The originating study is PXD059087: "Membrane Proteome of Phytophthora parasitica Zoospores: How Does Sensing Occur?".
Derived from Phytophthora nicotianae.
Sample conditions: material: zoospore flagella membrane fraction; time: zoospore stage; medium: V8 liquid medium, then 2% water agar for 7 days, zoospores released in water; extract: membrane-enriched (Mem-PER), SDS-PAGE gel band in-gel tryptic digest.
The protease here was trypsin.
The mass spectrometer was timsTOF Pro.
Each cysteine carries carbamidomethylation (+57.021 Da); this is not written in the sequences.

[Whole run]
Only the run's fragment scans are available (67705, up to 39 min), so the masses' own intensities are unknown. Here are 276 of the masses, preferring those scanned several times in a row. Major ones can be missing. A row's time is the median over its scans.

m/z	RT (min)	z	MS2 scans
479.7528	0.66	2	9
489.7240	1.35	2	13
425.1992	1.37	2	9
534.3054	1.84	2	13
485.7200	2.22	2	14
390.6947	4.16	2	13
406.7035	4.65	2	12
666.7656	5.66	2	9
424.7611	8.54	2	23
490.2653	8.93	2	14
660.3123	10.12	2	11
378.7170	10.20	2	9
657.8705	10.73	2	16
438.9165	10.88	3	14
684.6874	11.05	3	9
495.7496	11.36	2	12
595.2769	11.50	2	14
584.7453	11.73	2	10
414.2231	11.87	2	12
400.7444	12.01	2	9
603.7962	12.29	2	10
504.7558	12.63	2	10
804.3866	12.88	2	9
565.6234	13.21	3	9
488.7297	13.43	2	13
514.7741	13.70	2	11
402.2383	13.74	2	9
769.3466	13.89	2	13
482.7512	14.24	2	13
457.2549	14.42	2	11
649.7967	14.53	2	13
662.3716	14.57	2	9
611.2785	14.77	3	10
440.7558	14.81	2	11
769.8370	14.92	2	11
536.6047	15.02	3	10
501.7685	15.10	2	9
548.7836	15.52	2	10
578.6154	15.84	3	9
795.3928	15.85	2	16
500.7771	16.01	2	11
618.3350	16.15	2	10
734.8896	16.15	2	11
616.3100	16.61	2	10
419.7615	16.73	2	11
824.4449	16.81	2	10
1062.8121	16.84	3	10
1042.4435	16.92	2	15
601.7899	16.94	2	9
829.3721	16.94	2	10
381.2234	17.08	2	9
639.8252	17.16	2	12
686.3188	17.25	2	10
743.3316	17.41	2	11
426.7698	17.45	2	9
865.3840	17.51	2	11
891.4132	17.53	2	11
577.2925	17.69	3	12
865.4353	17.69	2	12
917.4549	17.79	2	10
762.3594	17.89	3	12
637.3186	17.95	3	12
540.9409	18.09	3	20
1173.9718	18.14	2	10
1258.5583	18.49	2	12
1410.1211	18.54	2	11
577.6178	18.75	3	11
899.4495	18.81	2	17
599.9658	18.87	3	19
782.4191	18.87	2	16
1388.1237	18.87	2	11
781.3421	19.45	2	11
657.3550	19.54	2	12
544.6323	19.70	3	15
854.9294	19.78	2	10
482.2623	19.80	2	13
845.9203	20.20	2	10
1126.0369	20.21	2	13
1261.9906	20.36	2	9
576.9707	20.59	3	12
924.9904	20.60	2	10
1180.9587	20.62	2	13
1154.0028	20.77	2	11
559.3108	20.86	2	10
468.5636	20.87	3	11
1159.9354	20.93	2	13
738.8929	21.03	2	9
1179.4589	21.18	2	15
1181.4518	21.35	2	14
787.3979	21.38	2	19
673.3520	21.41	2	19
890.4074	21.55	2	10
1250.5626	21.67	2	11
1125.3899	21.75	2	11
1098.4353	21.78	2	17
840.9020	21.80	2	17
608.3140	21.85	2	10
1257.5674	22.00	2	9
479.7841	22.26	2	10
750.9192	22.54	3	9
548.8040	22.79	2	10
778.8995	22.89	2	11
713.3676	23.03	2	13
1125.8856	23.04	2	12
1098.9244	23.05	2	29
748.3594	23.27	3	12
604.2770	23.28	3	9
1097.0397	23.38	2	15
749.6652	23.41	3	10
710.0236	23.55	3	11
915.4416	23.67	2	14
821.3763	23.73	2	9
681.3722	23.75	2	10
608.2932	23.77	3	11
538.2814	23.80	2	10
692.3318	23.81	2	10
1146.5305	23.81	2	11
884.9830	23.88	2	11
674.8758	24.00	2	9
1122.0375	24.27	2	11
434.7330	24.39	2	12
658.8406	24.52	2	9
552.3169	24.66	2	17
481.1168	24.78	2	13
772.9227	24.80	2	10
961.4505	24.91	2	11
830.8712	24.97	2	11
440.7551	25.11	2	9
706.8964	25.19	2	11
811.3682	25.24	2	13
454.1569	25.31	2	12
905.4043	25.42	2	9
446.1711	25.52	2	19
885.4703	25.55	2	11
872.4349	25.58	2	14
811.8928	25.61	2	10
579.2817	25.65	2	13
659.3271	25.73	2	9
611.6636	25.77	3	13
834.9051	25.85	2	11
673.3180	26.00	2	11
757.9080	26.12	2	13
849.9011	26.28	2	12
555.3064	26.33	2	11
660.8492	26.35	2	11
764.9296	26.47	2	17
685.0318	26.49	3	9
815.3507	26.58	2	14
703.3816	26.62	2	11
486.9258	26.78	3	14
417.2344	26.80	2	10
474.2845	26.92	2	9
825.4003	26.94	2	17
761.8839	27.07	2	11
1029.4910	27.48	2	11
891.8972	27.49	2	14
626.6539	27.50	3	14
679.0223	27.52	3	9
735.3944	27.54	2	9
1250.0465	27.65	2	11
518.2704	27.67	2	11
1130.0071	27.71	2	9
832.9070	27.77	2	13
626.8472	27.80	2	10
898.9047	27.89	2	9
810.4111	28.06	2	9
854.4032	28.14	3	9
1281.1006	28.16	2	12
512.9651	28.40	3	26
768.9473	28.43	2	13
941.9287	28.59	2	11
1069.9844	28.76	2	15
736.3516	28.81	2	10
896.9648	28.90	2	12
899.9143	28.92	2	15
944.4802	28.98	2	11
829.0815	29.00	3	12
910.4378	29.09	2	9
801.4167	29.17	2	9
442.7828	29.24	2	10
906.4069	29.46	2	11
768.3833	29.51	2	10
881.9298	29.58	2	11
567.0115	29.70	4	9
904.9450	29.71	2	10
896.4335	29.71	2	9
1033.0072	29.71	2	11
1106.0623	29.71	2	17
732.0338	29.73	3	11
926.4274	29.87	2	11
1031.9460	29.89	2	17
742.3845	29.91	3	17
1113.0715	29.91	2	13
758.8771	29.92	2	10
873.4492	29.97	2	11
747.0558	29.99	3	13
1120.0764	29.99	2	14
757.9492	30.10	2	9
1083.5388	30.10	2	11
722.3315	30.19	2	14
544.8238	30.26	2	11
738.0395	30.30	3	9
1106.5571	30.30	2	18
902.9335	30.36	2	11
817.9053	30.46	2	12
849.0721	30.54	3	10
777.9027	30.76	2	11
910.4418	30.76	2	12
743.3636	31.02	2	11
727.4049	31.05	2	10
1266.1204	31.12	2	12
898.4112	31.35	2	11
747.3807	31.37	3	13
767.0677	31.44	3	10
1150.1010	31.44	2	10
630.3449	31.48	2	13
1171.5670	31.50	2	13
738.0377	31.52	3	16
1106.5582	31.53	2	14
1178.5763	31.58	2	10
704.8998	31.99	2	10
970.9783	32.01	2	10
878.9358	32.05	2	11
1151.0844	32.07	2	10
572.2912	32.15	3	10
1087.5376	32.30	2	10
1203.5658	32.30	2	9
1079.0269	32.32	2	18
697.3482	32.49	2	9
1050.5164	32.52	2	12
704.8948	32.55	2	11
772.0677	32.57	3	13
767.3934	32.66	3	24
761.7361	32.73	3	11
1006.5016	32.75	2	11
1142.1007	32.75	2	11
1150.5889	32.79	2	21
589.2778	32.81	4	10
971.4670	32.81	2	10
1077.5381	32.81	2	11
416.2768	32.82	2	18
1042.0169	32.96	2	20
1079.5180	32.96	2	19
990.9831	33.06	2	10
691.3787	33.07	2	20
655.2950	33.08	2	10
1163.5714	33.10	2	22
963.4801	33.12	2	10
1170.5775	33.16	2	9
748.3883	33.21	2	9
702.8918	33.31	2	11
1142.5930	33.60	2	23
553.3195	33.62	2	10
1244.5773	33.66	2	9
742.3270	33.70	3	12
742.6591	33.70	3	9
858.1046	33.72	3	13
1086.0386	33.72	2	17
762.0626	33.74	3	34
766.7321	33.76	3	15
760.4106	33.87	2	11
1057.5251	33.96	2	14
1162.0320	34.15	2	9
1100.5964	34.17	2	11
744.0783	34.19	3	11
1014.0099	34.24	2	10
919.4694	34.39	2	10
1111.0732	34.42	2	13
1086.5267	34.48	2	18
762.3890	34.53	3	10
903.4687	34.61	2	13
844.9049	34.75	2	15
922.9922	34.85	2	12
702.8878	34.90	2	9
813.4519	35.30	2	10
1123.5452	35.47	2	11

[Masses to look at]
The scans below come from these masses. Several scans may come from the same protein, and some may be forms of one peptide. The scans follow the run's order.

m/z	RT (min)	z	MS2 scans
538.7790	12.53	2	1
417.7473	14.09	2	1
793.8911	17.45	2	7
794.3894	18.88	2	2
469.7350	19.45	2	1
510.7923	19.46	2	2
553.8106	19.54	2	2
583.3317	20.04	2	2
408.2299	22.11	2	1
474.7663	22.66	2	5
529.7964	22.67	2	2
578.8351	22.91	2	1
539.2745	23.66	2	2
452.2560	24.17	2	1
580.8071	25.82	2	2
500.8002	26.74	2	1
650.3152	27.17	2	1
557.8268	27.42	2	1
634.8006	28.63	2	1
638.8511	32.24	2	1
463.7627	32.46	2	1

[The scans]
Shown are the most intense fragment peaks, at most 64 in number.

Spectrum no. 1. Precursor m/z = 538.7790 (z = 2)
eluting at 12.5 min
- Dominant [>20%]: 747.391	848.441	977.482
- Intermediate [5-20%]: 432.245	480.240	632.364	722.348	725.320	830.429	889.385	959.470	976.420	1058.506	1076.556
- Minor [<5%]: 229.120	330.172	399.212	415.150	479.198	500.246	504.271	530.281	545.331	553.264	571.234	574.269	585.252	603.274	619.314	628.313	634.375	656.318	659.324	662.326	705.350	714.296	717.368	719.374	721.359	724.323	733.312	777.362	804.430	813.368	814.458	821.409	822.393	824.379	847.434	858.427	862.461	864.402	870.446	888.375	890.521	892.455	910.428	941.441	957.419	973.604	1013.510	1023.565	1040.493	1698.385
Peak identities: 432.25 y_4; 545.33 y_5 +I; 632.36 y_6 +S; 747.39 y_7 +D; 848.44 y_8 +T; 977.48 y_9 +E; 229.12 b_2 +VE; 830.43 y_8-18; 959.47 y_9-18; 480.24 y_9-18(2+); 813.37 b_8-18; 1076.56 prec
Leading candidate: VETDSIGEVK
Conf.: 99%
Lower-ranked matches: n/a
From: fumarate hydratase (L914_11787, W2IPS7)

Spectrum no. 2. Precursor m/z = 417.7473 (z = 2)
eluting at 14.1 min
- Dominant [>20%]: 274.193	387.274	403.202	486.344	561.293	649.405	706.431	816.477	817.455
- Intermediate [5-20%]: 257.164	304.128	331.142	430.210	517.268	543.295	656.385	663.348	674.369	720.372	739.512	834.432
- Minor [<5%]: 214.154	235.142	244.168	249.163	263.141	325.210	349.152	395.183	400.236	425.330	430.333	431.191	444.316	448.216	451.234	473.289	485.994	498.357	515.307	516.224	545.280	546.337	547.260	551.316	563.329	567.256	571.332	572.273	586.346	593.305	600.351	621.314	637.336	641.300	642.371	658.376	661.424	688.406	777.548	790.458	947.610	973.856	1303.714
Peak identities: 274.19 y_2 +VR; 387.27 y_3 +I; 486.34 y_4 +V; 649.41 y_5 +Y; 325.21 y_5(2+); 706.43 y_6 +G; 349.15 b_3 +QGY; 448.22 b_4 +V; 561.29 b_5 +I; 257.16 y_2-17; 331.14 b_3-18; 430.21 b_4-18; 431.19 b_4-17; 543.30 b_5-18; 642.37 b_6-18; 263.14 int YV
Leading candidate: QGYVIVR
Conf.: 99%
Lower-ranked matches: n/a
From: Ribosomal protein L15 (AM587_10016477, W2I3K5)

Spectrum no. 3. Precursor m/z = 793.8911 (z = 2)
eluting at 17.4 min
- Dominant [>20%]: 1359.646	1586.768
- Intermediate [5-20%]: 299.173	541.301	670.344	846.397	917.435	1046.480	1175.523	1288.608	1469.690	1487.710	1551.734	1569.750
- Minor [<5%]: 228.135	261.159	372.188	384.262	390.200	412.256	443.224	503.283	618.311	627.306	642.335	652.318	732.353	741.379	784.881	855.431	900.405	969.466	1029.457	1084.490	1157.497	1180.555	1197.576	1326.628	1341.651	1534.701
Peak identities: 261.16 y_2 +NK; 390.20 y_3 +E; 503.28 y_4 +L; 618.31 y_5 +D; 732.35 y_6 +N; 846.40 y_7 +N; 917.44 y_8 +A; 1046.48 y_9 +E; 1175.52 y_10 +E; 1288.61 y_11 +L; 1359.65 y_12 +A; 1487.71 y_13 +Q; 228.14 b_2 +VQ; 299.17 b_3 +A; 412.26 b_4 +L; 541.30 b_5 +E; 670.34 b_6 +E; 741.38 b_7 +A; 855.43 b_8 +N; 969.47 b_9 +N; 1084.49 b_10 +D; 1197.58 b_11 +L; 1326.63 b_12 +E; 372.19 y_3-18; 900.41 y_8-17; 1029.46 y_9-17; 1469.69 y_13-18; 1180.56 b_11-17; 384.26 a_4; 784.88 prec-18(2+); 1586.77 prec
Leading candidate: VQALEEANNDLENK
Conf.: 99%
Lower-ranked matches: n/a

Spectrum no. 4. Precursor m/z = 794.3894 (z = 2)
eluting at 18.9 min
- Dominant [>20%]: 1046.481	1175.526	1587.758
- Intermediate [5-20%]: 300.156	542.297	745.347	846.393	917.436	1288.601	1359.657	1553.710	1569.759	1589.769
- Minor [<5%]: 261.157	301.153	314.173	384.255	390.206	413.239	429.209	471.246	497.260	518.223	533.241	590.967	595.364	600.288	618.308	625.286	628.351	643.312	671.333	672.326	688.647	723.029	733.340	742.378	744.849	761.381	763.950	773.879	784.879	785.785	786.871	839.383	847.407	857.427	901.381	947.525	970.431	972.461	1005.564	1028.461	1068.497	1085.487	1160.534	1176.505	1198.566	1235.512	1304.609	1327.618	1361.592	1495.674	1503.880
Against scan 3, the neutral mass is about 1.00 Da heavier. The peaks in common include scan 3's y_3, y_5, y_7, y_8, y_9, y_10, y_11 and y_12. Moved by the same mass: that scan's b_6 to 671.33, b_7 to 742.38, b_10 to 1085.49, b_11 to 1198.57, b_12 to 1327.62.
Peak identities: 261.16 y_2 +NK; 390.21 y_3 +E; 618.31 y_5 +DL; 846.39 y_7 +NN; 917.44 y_8 +A; 1046.48 y_9 +E; 1175.53 y_10 +E; 1288.60 y_11 +L; 1359.66 y_12 +A; 744.85 y_13(2+) +Q[Deamidated]; 300.16 b_3 +VQ[Deamidated]A; 413.24 b_4 +L; 671.33 b_6 +EE; 742.38 b_7 +A; 970.43 b_9 +NN; 1085.49 b_10 +D; 1198.57 b_11 +L; 1327.62 b_12 +E; 600.29 y_5-18; 1028.46 y_9-18; 839.38 b_8-17; 1587.76 prec; 314.17 int Q[Deamidated]AL
Leading candidate: VQ[Deamidated]ALEEANNDLENK
Conf.: 90%
Lower-ranked matches: n/a

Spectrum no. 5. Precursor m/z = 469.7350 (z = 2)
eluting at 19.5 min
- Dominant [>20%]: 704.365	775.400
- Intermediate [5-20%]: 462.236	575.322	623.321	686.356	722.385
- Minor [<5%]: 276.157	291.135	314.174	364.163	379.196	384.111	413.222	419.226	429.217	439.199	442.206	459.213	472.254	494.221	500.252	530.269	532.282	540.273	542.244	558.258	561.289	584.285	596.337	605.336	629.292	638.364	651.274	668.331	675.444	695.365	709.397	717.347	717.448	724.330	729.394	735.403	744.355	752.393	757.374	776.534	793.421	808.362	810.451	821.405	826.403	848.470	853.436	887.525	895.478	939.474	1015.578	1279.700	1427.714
Peak identities: 276.16 y_2 +EK; 462.24 y_3 +W; 575.32 y_4 +L; 704.37 y_5 +E; 775.40 y_6 +A; 686.36 y_5-18; 379.20 y_6-18(2+); 314.17 int AEL; 429.22 int ELW; 500.25 int AELW; 558.26 int ELWE
Leading candidate: YAELWEK
Conf.: 99%
Lower-ranked matches: n/a
From: SSD domain-containing protein (L914_18052, W2MF32)

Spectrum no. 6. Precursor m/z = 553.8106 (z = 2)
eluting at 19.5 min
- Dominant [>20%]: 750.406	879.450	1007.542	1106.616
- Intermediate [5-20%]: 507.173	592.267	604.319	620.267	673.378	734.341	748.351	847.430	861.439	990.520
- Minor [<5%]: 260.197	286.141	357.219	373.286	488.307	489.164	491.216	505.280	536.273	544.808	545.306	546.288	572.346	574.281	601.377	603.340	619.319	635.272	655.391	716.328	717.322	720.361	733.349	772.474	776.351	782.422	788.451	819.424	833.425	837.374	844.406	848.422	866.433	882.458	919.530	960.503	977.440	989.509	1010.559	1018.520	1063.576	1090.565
Peak identities: 260.20 y_2 +IK; 373.29 y_3 +I; 488.31 y_4 +D; 603.34 y_5 +D; 750.41 y_6 +F; 879.45 y_7 +E; 1007.54 y_8 +K; 357.22 b_3 +VKE; 619.32 b_5 +FD; 734.34 b_6 +D; 847.43 b_7 +I; 960.50 b_8 +I; 861.44 y_7-18; 990.52 y_8-17; 716.33 b_6-18; 717.32 b_6-17; 819.42 a_7; 544.81 prec-18(2+); 545.31 prec-17(2+); 1106.62 prec; 491.22 int FDDI; 507.17 int EFDD
Leading candidate: VKEFDDIIK
Conf.: 99%
Lower-ranked matches: n/a
From: fumarate hydratase (L914_11787, W2IPS7)

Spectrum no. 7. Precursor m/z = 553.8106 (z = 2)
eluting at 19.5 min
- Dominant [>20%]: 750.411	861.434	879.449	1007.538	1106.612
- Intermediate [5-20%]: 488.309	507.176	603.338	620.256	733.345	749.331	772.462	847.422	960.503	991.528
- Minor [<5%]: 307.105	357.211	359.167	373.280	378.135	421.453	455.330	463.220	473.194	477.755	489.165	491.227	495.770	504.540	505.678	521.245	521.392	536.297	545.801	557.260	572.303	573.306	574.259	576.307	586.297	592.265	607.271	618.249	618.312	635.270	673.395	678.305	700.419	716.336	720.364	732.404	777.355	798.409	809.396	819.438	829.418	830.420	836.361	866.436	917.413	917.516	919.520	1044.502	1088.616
Same precursor as scan 6 and at about the same time. The peaks in common include scan 6's b_7, b_8, y_3, y_4, y_5, y_6, y_7 and y_8.
Peak identities: 373.28 y_3 +IIK; 488.31 y_4 +D; 603.34 y_5 +D; 750.41 y_6 +F; 879.45 y_7 +E; 1007.54 y_8 +K; 357.21 b_3 +VKE; 847.42 b_7; 960.50 b_8 +I; 732.40 y_6-18; 861.43 y_7-18; 495.77 y_8-17(2+); 716.34 b_6-18; 829.42 b_7-18; 1106.61 prec; 507.18 int EFDD
Leading candidate: VKEFDDIIK
Conf.: 99%
Lower-ranked matches: n/a
From: fumarate hydratase (L914_11787, W2IPS7)

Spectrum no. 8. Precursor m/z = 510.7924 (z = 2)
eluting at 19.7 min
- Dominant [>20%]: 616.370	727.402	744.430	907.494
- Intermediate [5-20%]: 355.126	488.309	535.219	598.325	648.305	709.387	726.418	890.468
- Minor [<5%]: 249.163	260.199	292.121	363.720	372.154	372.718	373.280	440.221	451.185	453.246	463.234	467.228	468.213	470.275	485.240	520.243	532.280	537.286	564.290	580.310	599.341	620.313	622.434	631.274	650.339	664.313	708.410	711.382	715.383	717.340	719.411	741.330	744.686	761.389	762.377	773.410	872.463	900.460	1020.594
Peak identities: 260.20 y_2 +LK; 373.28 y_3 +L; 488.31 y_4 +D; 616.37 y_5 +Q; 744.43 y_6 +Q; 372.72 y_6(2+); 907.49 y_7 +Y; 648.31 b_5; 761.39 b_6 +L; 599.34 y_5-17; 726.42 y_6-18; 727.40 y_6-17; 890.47 y_7-17; 631.27 b_5-17; 249.16 a_2; 372.15 int QQD; 485.24 int QQDL; 535.22 int YQQD
Leading candidate: LYQQDLLK
Conf.: 99%
Lower-ranked matches: n/a
From: Uncharacterized protein (L916_13892, W2IHS4)

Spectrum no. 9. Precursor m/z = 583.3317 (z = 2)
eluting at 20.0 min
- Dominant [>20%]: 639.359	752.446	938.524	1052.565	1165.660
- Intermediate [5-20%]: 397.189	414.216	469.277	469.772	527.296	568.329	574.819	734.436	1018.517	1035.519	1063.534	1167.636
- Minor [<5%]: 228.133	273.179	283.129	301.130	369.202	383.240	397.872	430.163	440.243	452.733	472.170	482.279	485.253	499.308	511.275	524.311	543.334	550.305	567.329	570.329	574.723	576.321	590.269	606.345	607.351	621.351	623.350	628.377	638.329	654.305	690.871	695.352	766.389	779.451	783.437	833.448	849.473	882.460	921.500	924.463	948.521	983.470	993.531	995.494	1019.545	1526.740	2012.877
Peak identities: 383.24 y_3 +VHK; 568.33 y_5 +NA; 639.36 y_6 +A; 752.45 y_7 +I; 938.52 y_8 +W; 469.77 y_8(2+); 1052.57 y_9 +N; 228.13 b_2 +IN; 414.22 b_3 +W; 527.30 b_4 +I; 1019.55 b_9; 921.50 y_8-17; 1035.52 y_9-17; 397.19 b_3-17; 695.35 b_6-17; 766.39 b_7-17; 499.31 a_4; 574.82 prec-17(2+); 301.13 int NW; 485.25 int NWIA
Leading candidate: INWIANAVHK
Conf.: 99%
Lower-ranked matches: n/a
From: Ribosomal protein L15 (AM587_10016477, W2I3K5)

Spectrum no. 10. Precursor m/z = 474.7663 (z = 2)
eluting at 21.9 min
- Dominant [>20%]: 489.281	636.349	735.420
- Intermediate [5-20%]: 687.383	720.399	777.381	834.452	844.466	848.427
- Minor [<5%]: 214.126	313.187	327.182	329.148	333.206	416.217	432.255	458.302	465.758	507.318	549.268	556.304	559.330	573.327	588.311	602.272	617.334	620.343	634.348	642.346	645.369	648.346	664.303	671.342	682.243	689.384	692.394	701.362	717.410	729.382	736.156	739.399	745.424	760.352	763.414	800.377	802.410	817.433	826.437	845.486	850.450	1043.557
Peak identities: 432.26 y_4; 489.28 y_5 +G; 636.35 y_6 +F; 735.42 y_7 +V; 313.19 b_3 +NVV; 687.38 b_7; 717.41 y_7-18; 465.76 prec-18(2+)
Leading candidate: NVVFGGISR
Conf.: 50%
Lower-ranked matches: NVVFGGLSR, 50%
From: SSD domain-containing protein (L914_18052, W2MF32)

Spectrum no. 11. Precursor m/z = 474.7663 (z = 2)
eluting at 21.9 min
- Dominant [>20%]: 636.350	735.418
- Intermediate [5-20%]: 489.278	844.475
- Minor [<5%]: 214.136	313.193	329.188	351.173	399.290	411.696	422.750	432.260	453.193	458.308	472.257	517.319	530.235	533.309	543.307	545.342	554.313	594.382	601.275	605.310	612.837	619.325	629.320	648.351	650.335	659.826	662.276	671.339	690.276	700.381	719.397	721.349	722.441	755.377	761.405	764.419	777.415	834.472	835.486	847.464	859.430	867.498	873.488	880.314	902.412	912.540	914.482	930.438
Peak identities: 432.26 y_4; 489.28 y_5 +G; 636.35 y_6 +F; 735.42 y_7 +V; 834.47 y_8 +V; 313.19 b_3 +NVV; 472.26 y_5-17; 619.33 y_6-17
Leading candidate: NVVFGGISR
Conf.: 50%
Lower-ranked matches: NVVFGGLSR, 50%
From: SSD domain-containing protein (L914_18052, W2MF32)

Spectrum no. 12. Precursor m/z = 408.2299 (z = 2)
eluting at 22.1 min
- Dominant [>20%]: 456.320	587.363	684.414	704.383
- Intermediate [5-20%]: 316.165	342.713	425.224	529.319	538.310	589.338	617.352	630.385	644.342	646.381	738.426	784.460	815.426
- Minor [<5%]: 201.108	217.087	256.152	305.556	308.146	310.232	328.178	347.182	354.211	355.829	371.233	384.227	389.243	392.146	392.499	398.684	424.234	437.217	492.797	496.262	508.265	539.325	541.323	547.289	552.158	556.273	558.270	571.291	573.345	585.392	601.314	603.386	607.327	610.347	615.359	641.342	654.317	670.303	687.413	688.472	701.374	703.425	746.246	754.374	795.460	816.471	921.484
Peak identities: 456.32 y_4; 587.36 y_5 +M; 684.41 y_6 +P; 342.71 y_6(2+); 556.27 b_5; 201.11 a_2; 425.22 int PMPV; 538.31 int PMPVI
Leading candidate: MPMPVIK
Conf.: 50%
Lower-ranked matches: n/a
From: fumarate hydratase (L914_11787, W2IPS7), if the peptide is right

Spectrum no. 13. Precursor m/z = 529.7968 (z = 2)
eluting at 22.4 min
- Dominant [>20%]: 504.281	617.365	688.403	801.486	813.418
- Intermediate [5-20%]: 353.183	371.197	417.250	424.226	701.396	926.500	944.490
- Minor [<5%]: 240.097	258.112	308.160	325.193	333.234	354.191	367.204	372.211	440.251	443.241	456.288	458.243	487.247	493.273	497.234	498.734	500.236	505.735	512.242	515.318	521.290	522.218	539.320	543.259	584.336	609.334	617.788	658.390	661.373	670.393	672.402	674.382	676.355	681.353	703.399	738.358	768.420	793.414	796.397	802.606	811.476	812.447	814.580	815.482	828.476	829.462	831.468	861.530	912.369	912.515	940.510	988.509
Peak identities: 417.25 y_3 +IER; 504.28 y_4 +S; 617.37 y_5 +L; 688.40 y_6 +A; 801.49 y_7 +I; 258.11 b_2 +EQ; 371.20 b_3 +I; 487.25 y_4-17; 670.39 y_6-18; 912.52 y_8-17; 240.10 b_2-18; 353.18 b_3-18; 424.23 b_4-18; 521.29 prec-17(2+)
Leading candidate: EQIALSIER
Conf.: 99%
Lower-ranked matches: n/a
From: fumarate hydratase (L914_11787, W2IPS7)

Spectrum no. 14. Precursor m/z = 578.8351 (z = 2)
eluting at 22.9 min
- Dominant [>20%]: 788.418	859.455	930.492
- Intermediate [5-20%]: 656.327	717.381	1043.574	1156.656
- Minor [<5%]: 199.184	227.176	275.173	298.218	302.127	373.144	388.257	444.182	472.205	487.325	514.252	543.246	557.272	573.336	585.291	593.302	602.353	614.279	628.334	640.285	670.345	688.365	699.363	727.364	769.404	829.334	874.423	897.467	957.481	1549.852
Peak identities: 275.17 y_3 +AGK; 388.26 y_4 +I; 487.33 y_5 +V; 602.35 y_6 +D; 717.38 y_7 +D; 788.42 y_8 +A; 859.46 y_9 +A; 930.49 y_10 +A; 1043.57 y_11 +I; 227.18 b_2 +II; 670.35 b_7; 699.36 y_7-18; 199.18 a_2; 1156.66 prec
Leading candidate: IIAAADDVIAGK
Conf.: 99%
Lower-ranked matches: n/a
From: fumarate hydratase (L914_11787, W2IPS7)

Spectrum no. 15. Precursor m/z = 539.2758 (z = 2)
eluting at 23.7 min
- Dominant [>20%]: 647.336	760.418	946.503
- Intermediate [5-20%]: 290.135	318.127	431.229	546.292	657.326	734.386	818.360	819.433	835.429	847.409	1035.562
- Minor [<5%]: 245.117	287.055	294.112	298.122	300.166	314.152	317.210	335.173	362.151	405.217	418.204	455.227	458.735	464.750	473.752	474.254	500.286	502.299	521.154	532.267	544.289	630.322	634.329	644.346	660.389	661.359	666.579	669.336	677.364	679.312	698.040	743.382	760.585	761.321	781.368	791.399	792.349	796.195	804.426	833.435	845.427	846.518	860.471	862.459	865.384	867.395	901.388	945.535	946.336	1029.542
Peak identities: 546.29 y_6; 647.34 y_7 +T; 760.42 y_8 +I; 946.50 y_9 +W; 473.75 y_9(2+); 318.13 b_2 +MW; 532.27 b_4 +IT; 761.32 b_7 +N[Deamidated]GG; 743.38 y_8-17; 464.75 y_9-18(2+); 290.14 a_2
Leading candidate: MWITN[Deamidated]GGVAK
Conf.: 90%
Lower-ranked matches: n/a
From: Medium-chain specific acyl-CoA dehydrogenase, mitochondrial (L914_21110, W2M4L3)

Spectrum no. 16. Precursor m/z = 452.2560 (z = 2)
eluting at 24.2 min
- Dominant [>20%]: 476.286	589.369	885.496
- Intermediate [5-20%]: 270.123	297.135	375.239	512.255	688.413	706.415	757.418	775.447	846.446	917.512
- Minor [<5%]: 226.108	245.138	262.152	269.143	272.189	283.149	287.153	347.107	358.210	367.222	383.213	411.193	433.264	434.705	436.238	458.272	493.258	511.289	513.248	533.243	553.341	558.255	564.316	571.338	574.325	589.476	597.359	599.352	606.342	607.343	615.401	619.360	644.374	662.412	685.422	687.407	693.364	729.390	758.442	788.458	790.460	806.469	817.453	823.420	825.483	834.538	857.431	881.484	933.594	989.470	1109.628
Peak identities: 262.15 y_2 +SR; 375.24 y_3 +L; 476.29 y_4 +T; 589.37 y_5 +I; 775.45 y_6 +W; 729.39 b_6; 358.21 y_3-17; 458.27 y_4-18; 297.14 b_2-18; 512.26 b_4-17; 287.15 a_2
Leading candidate: QWITLSR
Conf.: 99%
Lower-ranked matches: n/a
From: Uncharacterized protein (L916_13892, W2IHS4)

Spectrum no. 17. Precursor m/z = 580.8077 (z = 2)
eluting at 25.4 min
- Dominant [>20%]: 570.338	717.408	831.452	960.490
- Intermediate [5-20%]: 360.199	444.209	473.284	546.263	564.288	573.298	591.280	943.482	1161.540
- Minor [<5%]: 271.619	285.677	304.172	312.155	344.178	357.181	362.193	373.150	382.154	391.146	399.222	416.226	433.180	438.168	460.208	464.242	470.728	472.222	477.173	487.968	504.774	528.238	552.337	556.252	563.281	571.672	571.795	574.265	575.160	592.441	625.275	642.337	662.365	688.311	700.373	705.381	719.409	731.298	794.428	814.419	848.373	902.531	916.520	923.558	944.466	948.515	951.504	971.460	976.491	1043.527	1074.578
Peak identities: 360.20 y_4; 473.28 y_5 +I; 570.34 y_6 +P; 285.68 y_6(2+); 717.41 y_7 +F; 831.45 y_8 +N; 416.23 y_8(2+); 960.49 y_9 +E; 444.21 b_4; 591.28 b_5 +F; 700.37 y_7-17; 814.42 y_8-17; 943.48 y_9-17; 312.16 b_3-18; 563.28 a_5; 571.80 prec-18(2+); 357.18 int LEN
Leading candidate: SLENFPIGGAR
Conf.: 99%
Lower-ranked matches: n/a
From: fumarate hydratase (L914_11787, W2IPS7)

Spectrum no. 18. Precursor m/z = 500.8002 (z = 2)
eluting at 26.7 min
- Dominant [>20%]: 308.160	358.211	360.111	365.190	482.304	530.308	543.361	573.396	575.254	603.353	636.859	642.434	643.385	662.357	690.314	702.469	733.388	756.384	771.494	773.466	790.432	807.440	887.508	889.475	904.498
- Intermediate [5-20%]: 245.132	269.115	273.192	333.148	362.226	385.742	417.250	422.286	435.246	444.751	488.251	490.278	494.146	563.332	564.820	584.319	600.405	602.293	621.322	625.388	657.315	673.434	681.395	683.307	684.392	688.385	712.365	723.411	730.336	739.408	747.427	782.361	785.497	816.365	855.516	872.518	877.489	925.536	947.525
Peak identities: 790.43 y_7; 887.51 y_8 +P; 358.21 b_3 +LPF; 643.39 b_6 +ITA; 435.25 y_8-18(2+)
Leading candidate: LPFITAPNK
Conf.: 45%
Lower-ranked matches: n/a
From: fumarate hydratase (L914_11787, W2IPS7), if the peptide is right

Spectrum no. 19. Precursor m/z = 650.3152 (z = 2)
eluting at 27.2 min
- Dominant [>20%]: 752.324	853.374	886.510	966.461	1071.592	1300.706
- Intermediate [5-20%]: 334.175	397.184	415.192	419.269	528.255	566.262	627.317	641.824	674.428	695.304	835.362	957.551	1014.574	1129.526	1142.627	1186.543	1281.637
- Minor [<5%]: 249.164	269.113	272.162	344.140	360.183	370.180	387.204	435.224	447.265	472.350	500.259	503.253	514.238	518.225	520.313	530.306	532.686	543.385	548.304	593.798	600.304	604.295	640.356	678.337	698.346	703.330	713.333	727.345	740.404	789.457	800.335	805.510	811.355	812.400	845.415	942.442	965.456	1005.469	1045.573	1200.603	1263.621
Peak identities: 566.26 y_4; 695.30 y_5 +E; 752.32 y_6 +G; 853.37 y_7 +T; 966.46 y_8 +L; 1129.53 y_9 +Y; 1186.54 y_10 +G; 334.18 b_3 +LGY; 447.27 b_4 +L; 548.30 b_5 +T; 835.36 y_7-18; 530.31 b_5-18; 845.42 b_8-18; 419.27 a_4; 520.31 a_5; 272.16 int LTG; 435.22 int GYLT
Leading candidate: LGYLTGEEFDR
Conf.: 99%
Lower-ranked matches: n/a
From: fumarate hydratase (L914_11787, W2IPS7)
Probable co-eluting peptide: TGAGGAPDMAIVIK (2+), giving 472.35 y_4; 674.43 y_6; 789.46 y_7; 886.51 y_8; 942.44 b_11; 957.55 y_9; 1014.57 y_10; 1071.59 y_11; 1142.63 y_12

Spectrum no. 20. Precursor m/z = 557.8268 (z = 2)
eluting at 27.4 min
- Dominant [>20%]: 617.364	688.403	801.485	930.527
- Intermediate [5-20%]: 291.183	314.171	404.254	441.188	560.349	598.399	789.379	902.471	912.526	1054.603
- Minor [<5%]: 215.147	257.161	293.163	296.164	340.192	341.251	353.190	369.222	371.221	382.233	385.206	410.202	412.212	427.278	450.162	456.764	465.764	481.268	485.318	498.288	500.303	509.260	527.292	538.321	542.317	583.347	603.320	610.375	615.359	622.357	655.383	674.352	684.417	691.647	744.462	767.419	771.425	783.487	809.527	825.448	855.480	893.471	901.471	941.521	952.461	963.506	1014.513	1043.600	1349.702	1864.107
Peak identities: 404.25 y_4; 560.35 y_6 +GV; 617.36 y_7 +G; 688.40 y_8 +A; 801.49 y_9 +L; 930.53 y_10 +E; 465.76 y_10(2+); 1043.60 y_11 +I; 314.17 b_3 +AIE; 498.29 b_5 +LA; 783.49 y_9-18; 912.53 y_10-18; 456.76 y_10-18(2+); 296.16 b_3-18
Leading candidate: AIELAGGVLGSK
Conf.: 99%
Lower-ranked matches: n/a
From: fumarate hydratase (L914_11787, W2IPS7)

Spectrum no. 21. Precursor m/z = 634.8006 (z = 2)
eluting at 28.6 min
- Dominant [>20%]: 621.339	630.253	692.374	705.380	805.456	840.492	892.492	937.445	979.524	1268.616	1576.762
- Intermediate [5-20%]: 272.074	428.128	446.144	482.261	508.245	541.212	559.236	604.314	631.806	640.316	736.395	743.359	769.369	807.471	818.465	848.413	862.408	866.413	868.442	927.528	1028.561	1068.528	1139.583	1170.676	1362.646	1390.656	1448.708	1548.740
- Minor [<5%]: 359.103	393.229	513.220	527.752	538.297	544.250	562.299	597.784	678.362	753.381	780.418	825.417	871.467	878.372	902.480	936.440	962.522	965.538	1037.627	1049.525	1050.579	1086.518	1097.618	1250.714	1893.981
Peak identities: 393.23 y_3 +AFR; 508.25 y_4 +D; 621.34 y_5 +L; 692.37 y_6 +A; 805.46 y_7 +L; 892.49 y_8 +S; 979.52 y_9 +S; 604.31 y_5-17; 272.07 b_2-18; 359.10 b_3-18; 630.25 b_6-18
Leading candidate: ECSSLALDAFR
Conf.: 99%
Lower-ranked matches: n/a
From: Uncharacterized protein (L916_13892, W2IHS4)

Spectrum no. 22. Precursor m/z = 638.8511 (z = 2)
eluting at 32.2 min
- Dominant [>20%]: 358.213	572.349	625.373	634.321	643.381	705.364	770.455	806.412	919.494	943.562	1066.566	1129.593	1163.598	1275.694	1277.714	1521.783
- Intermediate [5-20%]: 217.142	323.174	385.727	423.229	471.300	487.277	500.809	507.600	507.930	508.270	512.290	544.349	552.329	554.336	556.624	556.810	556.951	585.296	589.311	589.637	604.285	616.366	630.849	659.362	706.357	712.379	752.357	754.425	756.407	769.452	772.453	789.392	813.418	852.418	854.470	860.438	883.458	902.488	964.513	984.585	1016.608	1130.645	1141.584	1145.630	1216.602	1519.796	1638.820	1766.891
Peak identities: 423.23 y_3 +KFE; 634.32 y_5 +PN; 705.36 y_6 +A; 806.41 y_7 +T; 919.49 y_8 +I; 1066.57 y_9 +F; 1163.60 y_10 +P; 358.21 b_3 +LPF; 471.30 b_4 +I; 572.35 b_5 +T; 643.38 b_6 +A; 854.47 b_8 +PN; 789.39 y_7-17; 554.34 b_5-18; 625.37 b_6-18; 556.81 b_10-17(2+); 544.35 a_5
Leading candidate: LPFITAPNKFE
Conf.: 99%
Lower-ranked matches: n/a
From: fumarate hydratase (L914_11787, W2IPS7)

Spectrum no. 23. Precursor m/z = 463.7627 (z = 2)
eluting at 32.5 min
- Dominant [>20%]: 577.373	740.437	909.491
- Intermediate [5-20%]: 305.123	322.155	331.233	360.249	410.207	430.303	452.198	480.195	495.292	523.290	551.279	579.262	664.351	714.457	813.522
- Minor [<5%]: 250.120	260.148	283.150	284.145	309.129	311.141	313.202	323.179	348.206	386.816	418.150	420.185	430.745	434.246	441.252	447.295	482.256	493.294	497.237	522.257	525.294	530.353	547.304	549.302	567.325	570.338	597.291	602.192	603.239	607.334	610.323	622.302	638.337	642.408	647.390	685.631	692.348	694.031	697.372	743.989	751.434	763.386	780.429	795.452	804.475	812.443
Peak identities: 331.23 y_3 +LAK; 430.30 y_4 +V; 577.37 y_5 +F; 740.44 y_6 +Y; 322.16 a_2; 311.14 int YF; 410.21 int YFV; 523.29 int YFVL
Leading candidate: WYFVLAK
Conf.: 95%
Lower-ranked matches: n/a
From: Medium-chain specific acyl-CoA dehydrogenase, mitochondrial (L914_21110, W2M4L3)

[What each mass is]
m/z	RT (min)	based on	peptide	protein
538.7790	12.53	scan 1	VETDSIGEVK	fumarate hydratase (W2IPS7)
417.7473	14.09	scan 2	QGYVIVR	Ribosomal protein L15 (W2I3K5)
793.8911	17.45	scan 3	VQALEEANNDLENK	-
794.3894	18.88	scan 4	VQ[Deamidated]ALEEANNDLENK	-
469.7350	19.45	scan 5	YAELWEK	SSD domain-containing protein (W2MF32)
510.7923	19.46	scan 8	LYQQDLLK	Uncharacterized protein (W2IHS4)
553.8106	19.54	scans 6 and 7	VKEFDDIIK	fumarate hydratase (W2IPS7)
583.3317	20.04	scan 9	INWIANAVHK	Ribosomal protein L15 (W2I3K5)
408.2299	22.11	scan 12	MPMPVIK (uncertain)	fumarate hydratase (W2IPS7), if the peptide is right
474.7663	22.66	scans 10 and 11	NVVFGGISR (I or L uncertain)	SSD domain-containing protein (W2MF32)
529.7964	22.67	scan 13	EQIALSIER	fumarate hydratase (W2IPS7)
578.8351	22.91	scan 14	IIAAADDVIAGK	fumarate hydratase (W2IPS7)
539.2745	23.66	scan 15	MWITN[Deamidated]GGVAK	Medium-chain specific acyl-CoA dehydrogenase, mitochondrial (W2M4L3)
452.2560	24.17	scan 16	QWITLSR	Uncharacterized protein (W2IHS4)
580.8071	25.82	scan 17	SLENFPIGGAR	fumarate hydratase (W2IPS7)
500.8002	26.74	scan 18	LPFITAPNK (only a guess)	fumarate hydratase (W2IPS7), if the peptide is right
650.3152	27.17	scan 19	LGYLTGEEFDR	fumarate hydratase (W2IPS7)
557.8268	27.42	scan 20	AIELAGGVLGSK	fumarate hydratase (W2IPS7)
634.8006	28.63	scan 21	ECSSLALDAFR	Uncharacterized protein (W2IHS4)
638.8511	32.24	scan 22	LPFITAPNKFE	fumarate hydratase (W2IPS7)
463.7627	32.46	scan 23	WYFVLAK	Medium-chain specific acyl-CoA dehydrogenase, mitochondrial (W2M4L3)

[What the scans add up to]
- Scans 1, 6, 7, 13, 14, 17, 19, 20 and 22: 8 peptides of fumarate hydratase (L914_11787, W2IPS7). These scans cover residues 71-80, 94-104, 140-151, 181-192, 242-250, 273-281, 323-333 and 509-519 of its 530 residues. Scans 12 and 18 may belong here too.
- Scans 2 and 9: 2 peptides of Ribosomal protein L15 (AM587_10016477, W2I3K5). These scans cover residues 57-63 and 148-157 of its 206 residues.
- Scans 5, 10 and 11: 2 peptides of SSD domain-containing protein (L914_18052, W2MF32). These scans cover residues 198-206 and 244-250 of its 1041 residues.
- Scans 8, 16 and 21: 3 peptides of Uncharacterized protein (L916_13892, W2IHS4). These scans cover residues 646-653 and 684-701 of its 822 residues.
- Scans 15 and 23: 2 peptides of Medium-chain specific acyl-CoA dehydrogenase, mitochondrial (L914_21110, W2M4L3). These scans cover residues 189-205 of its 420 residues.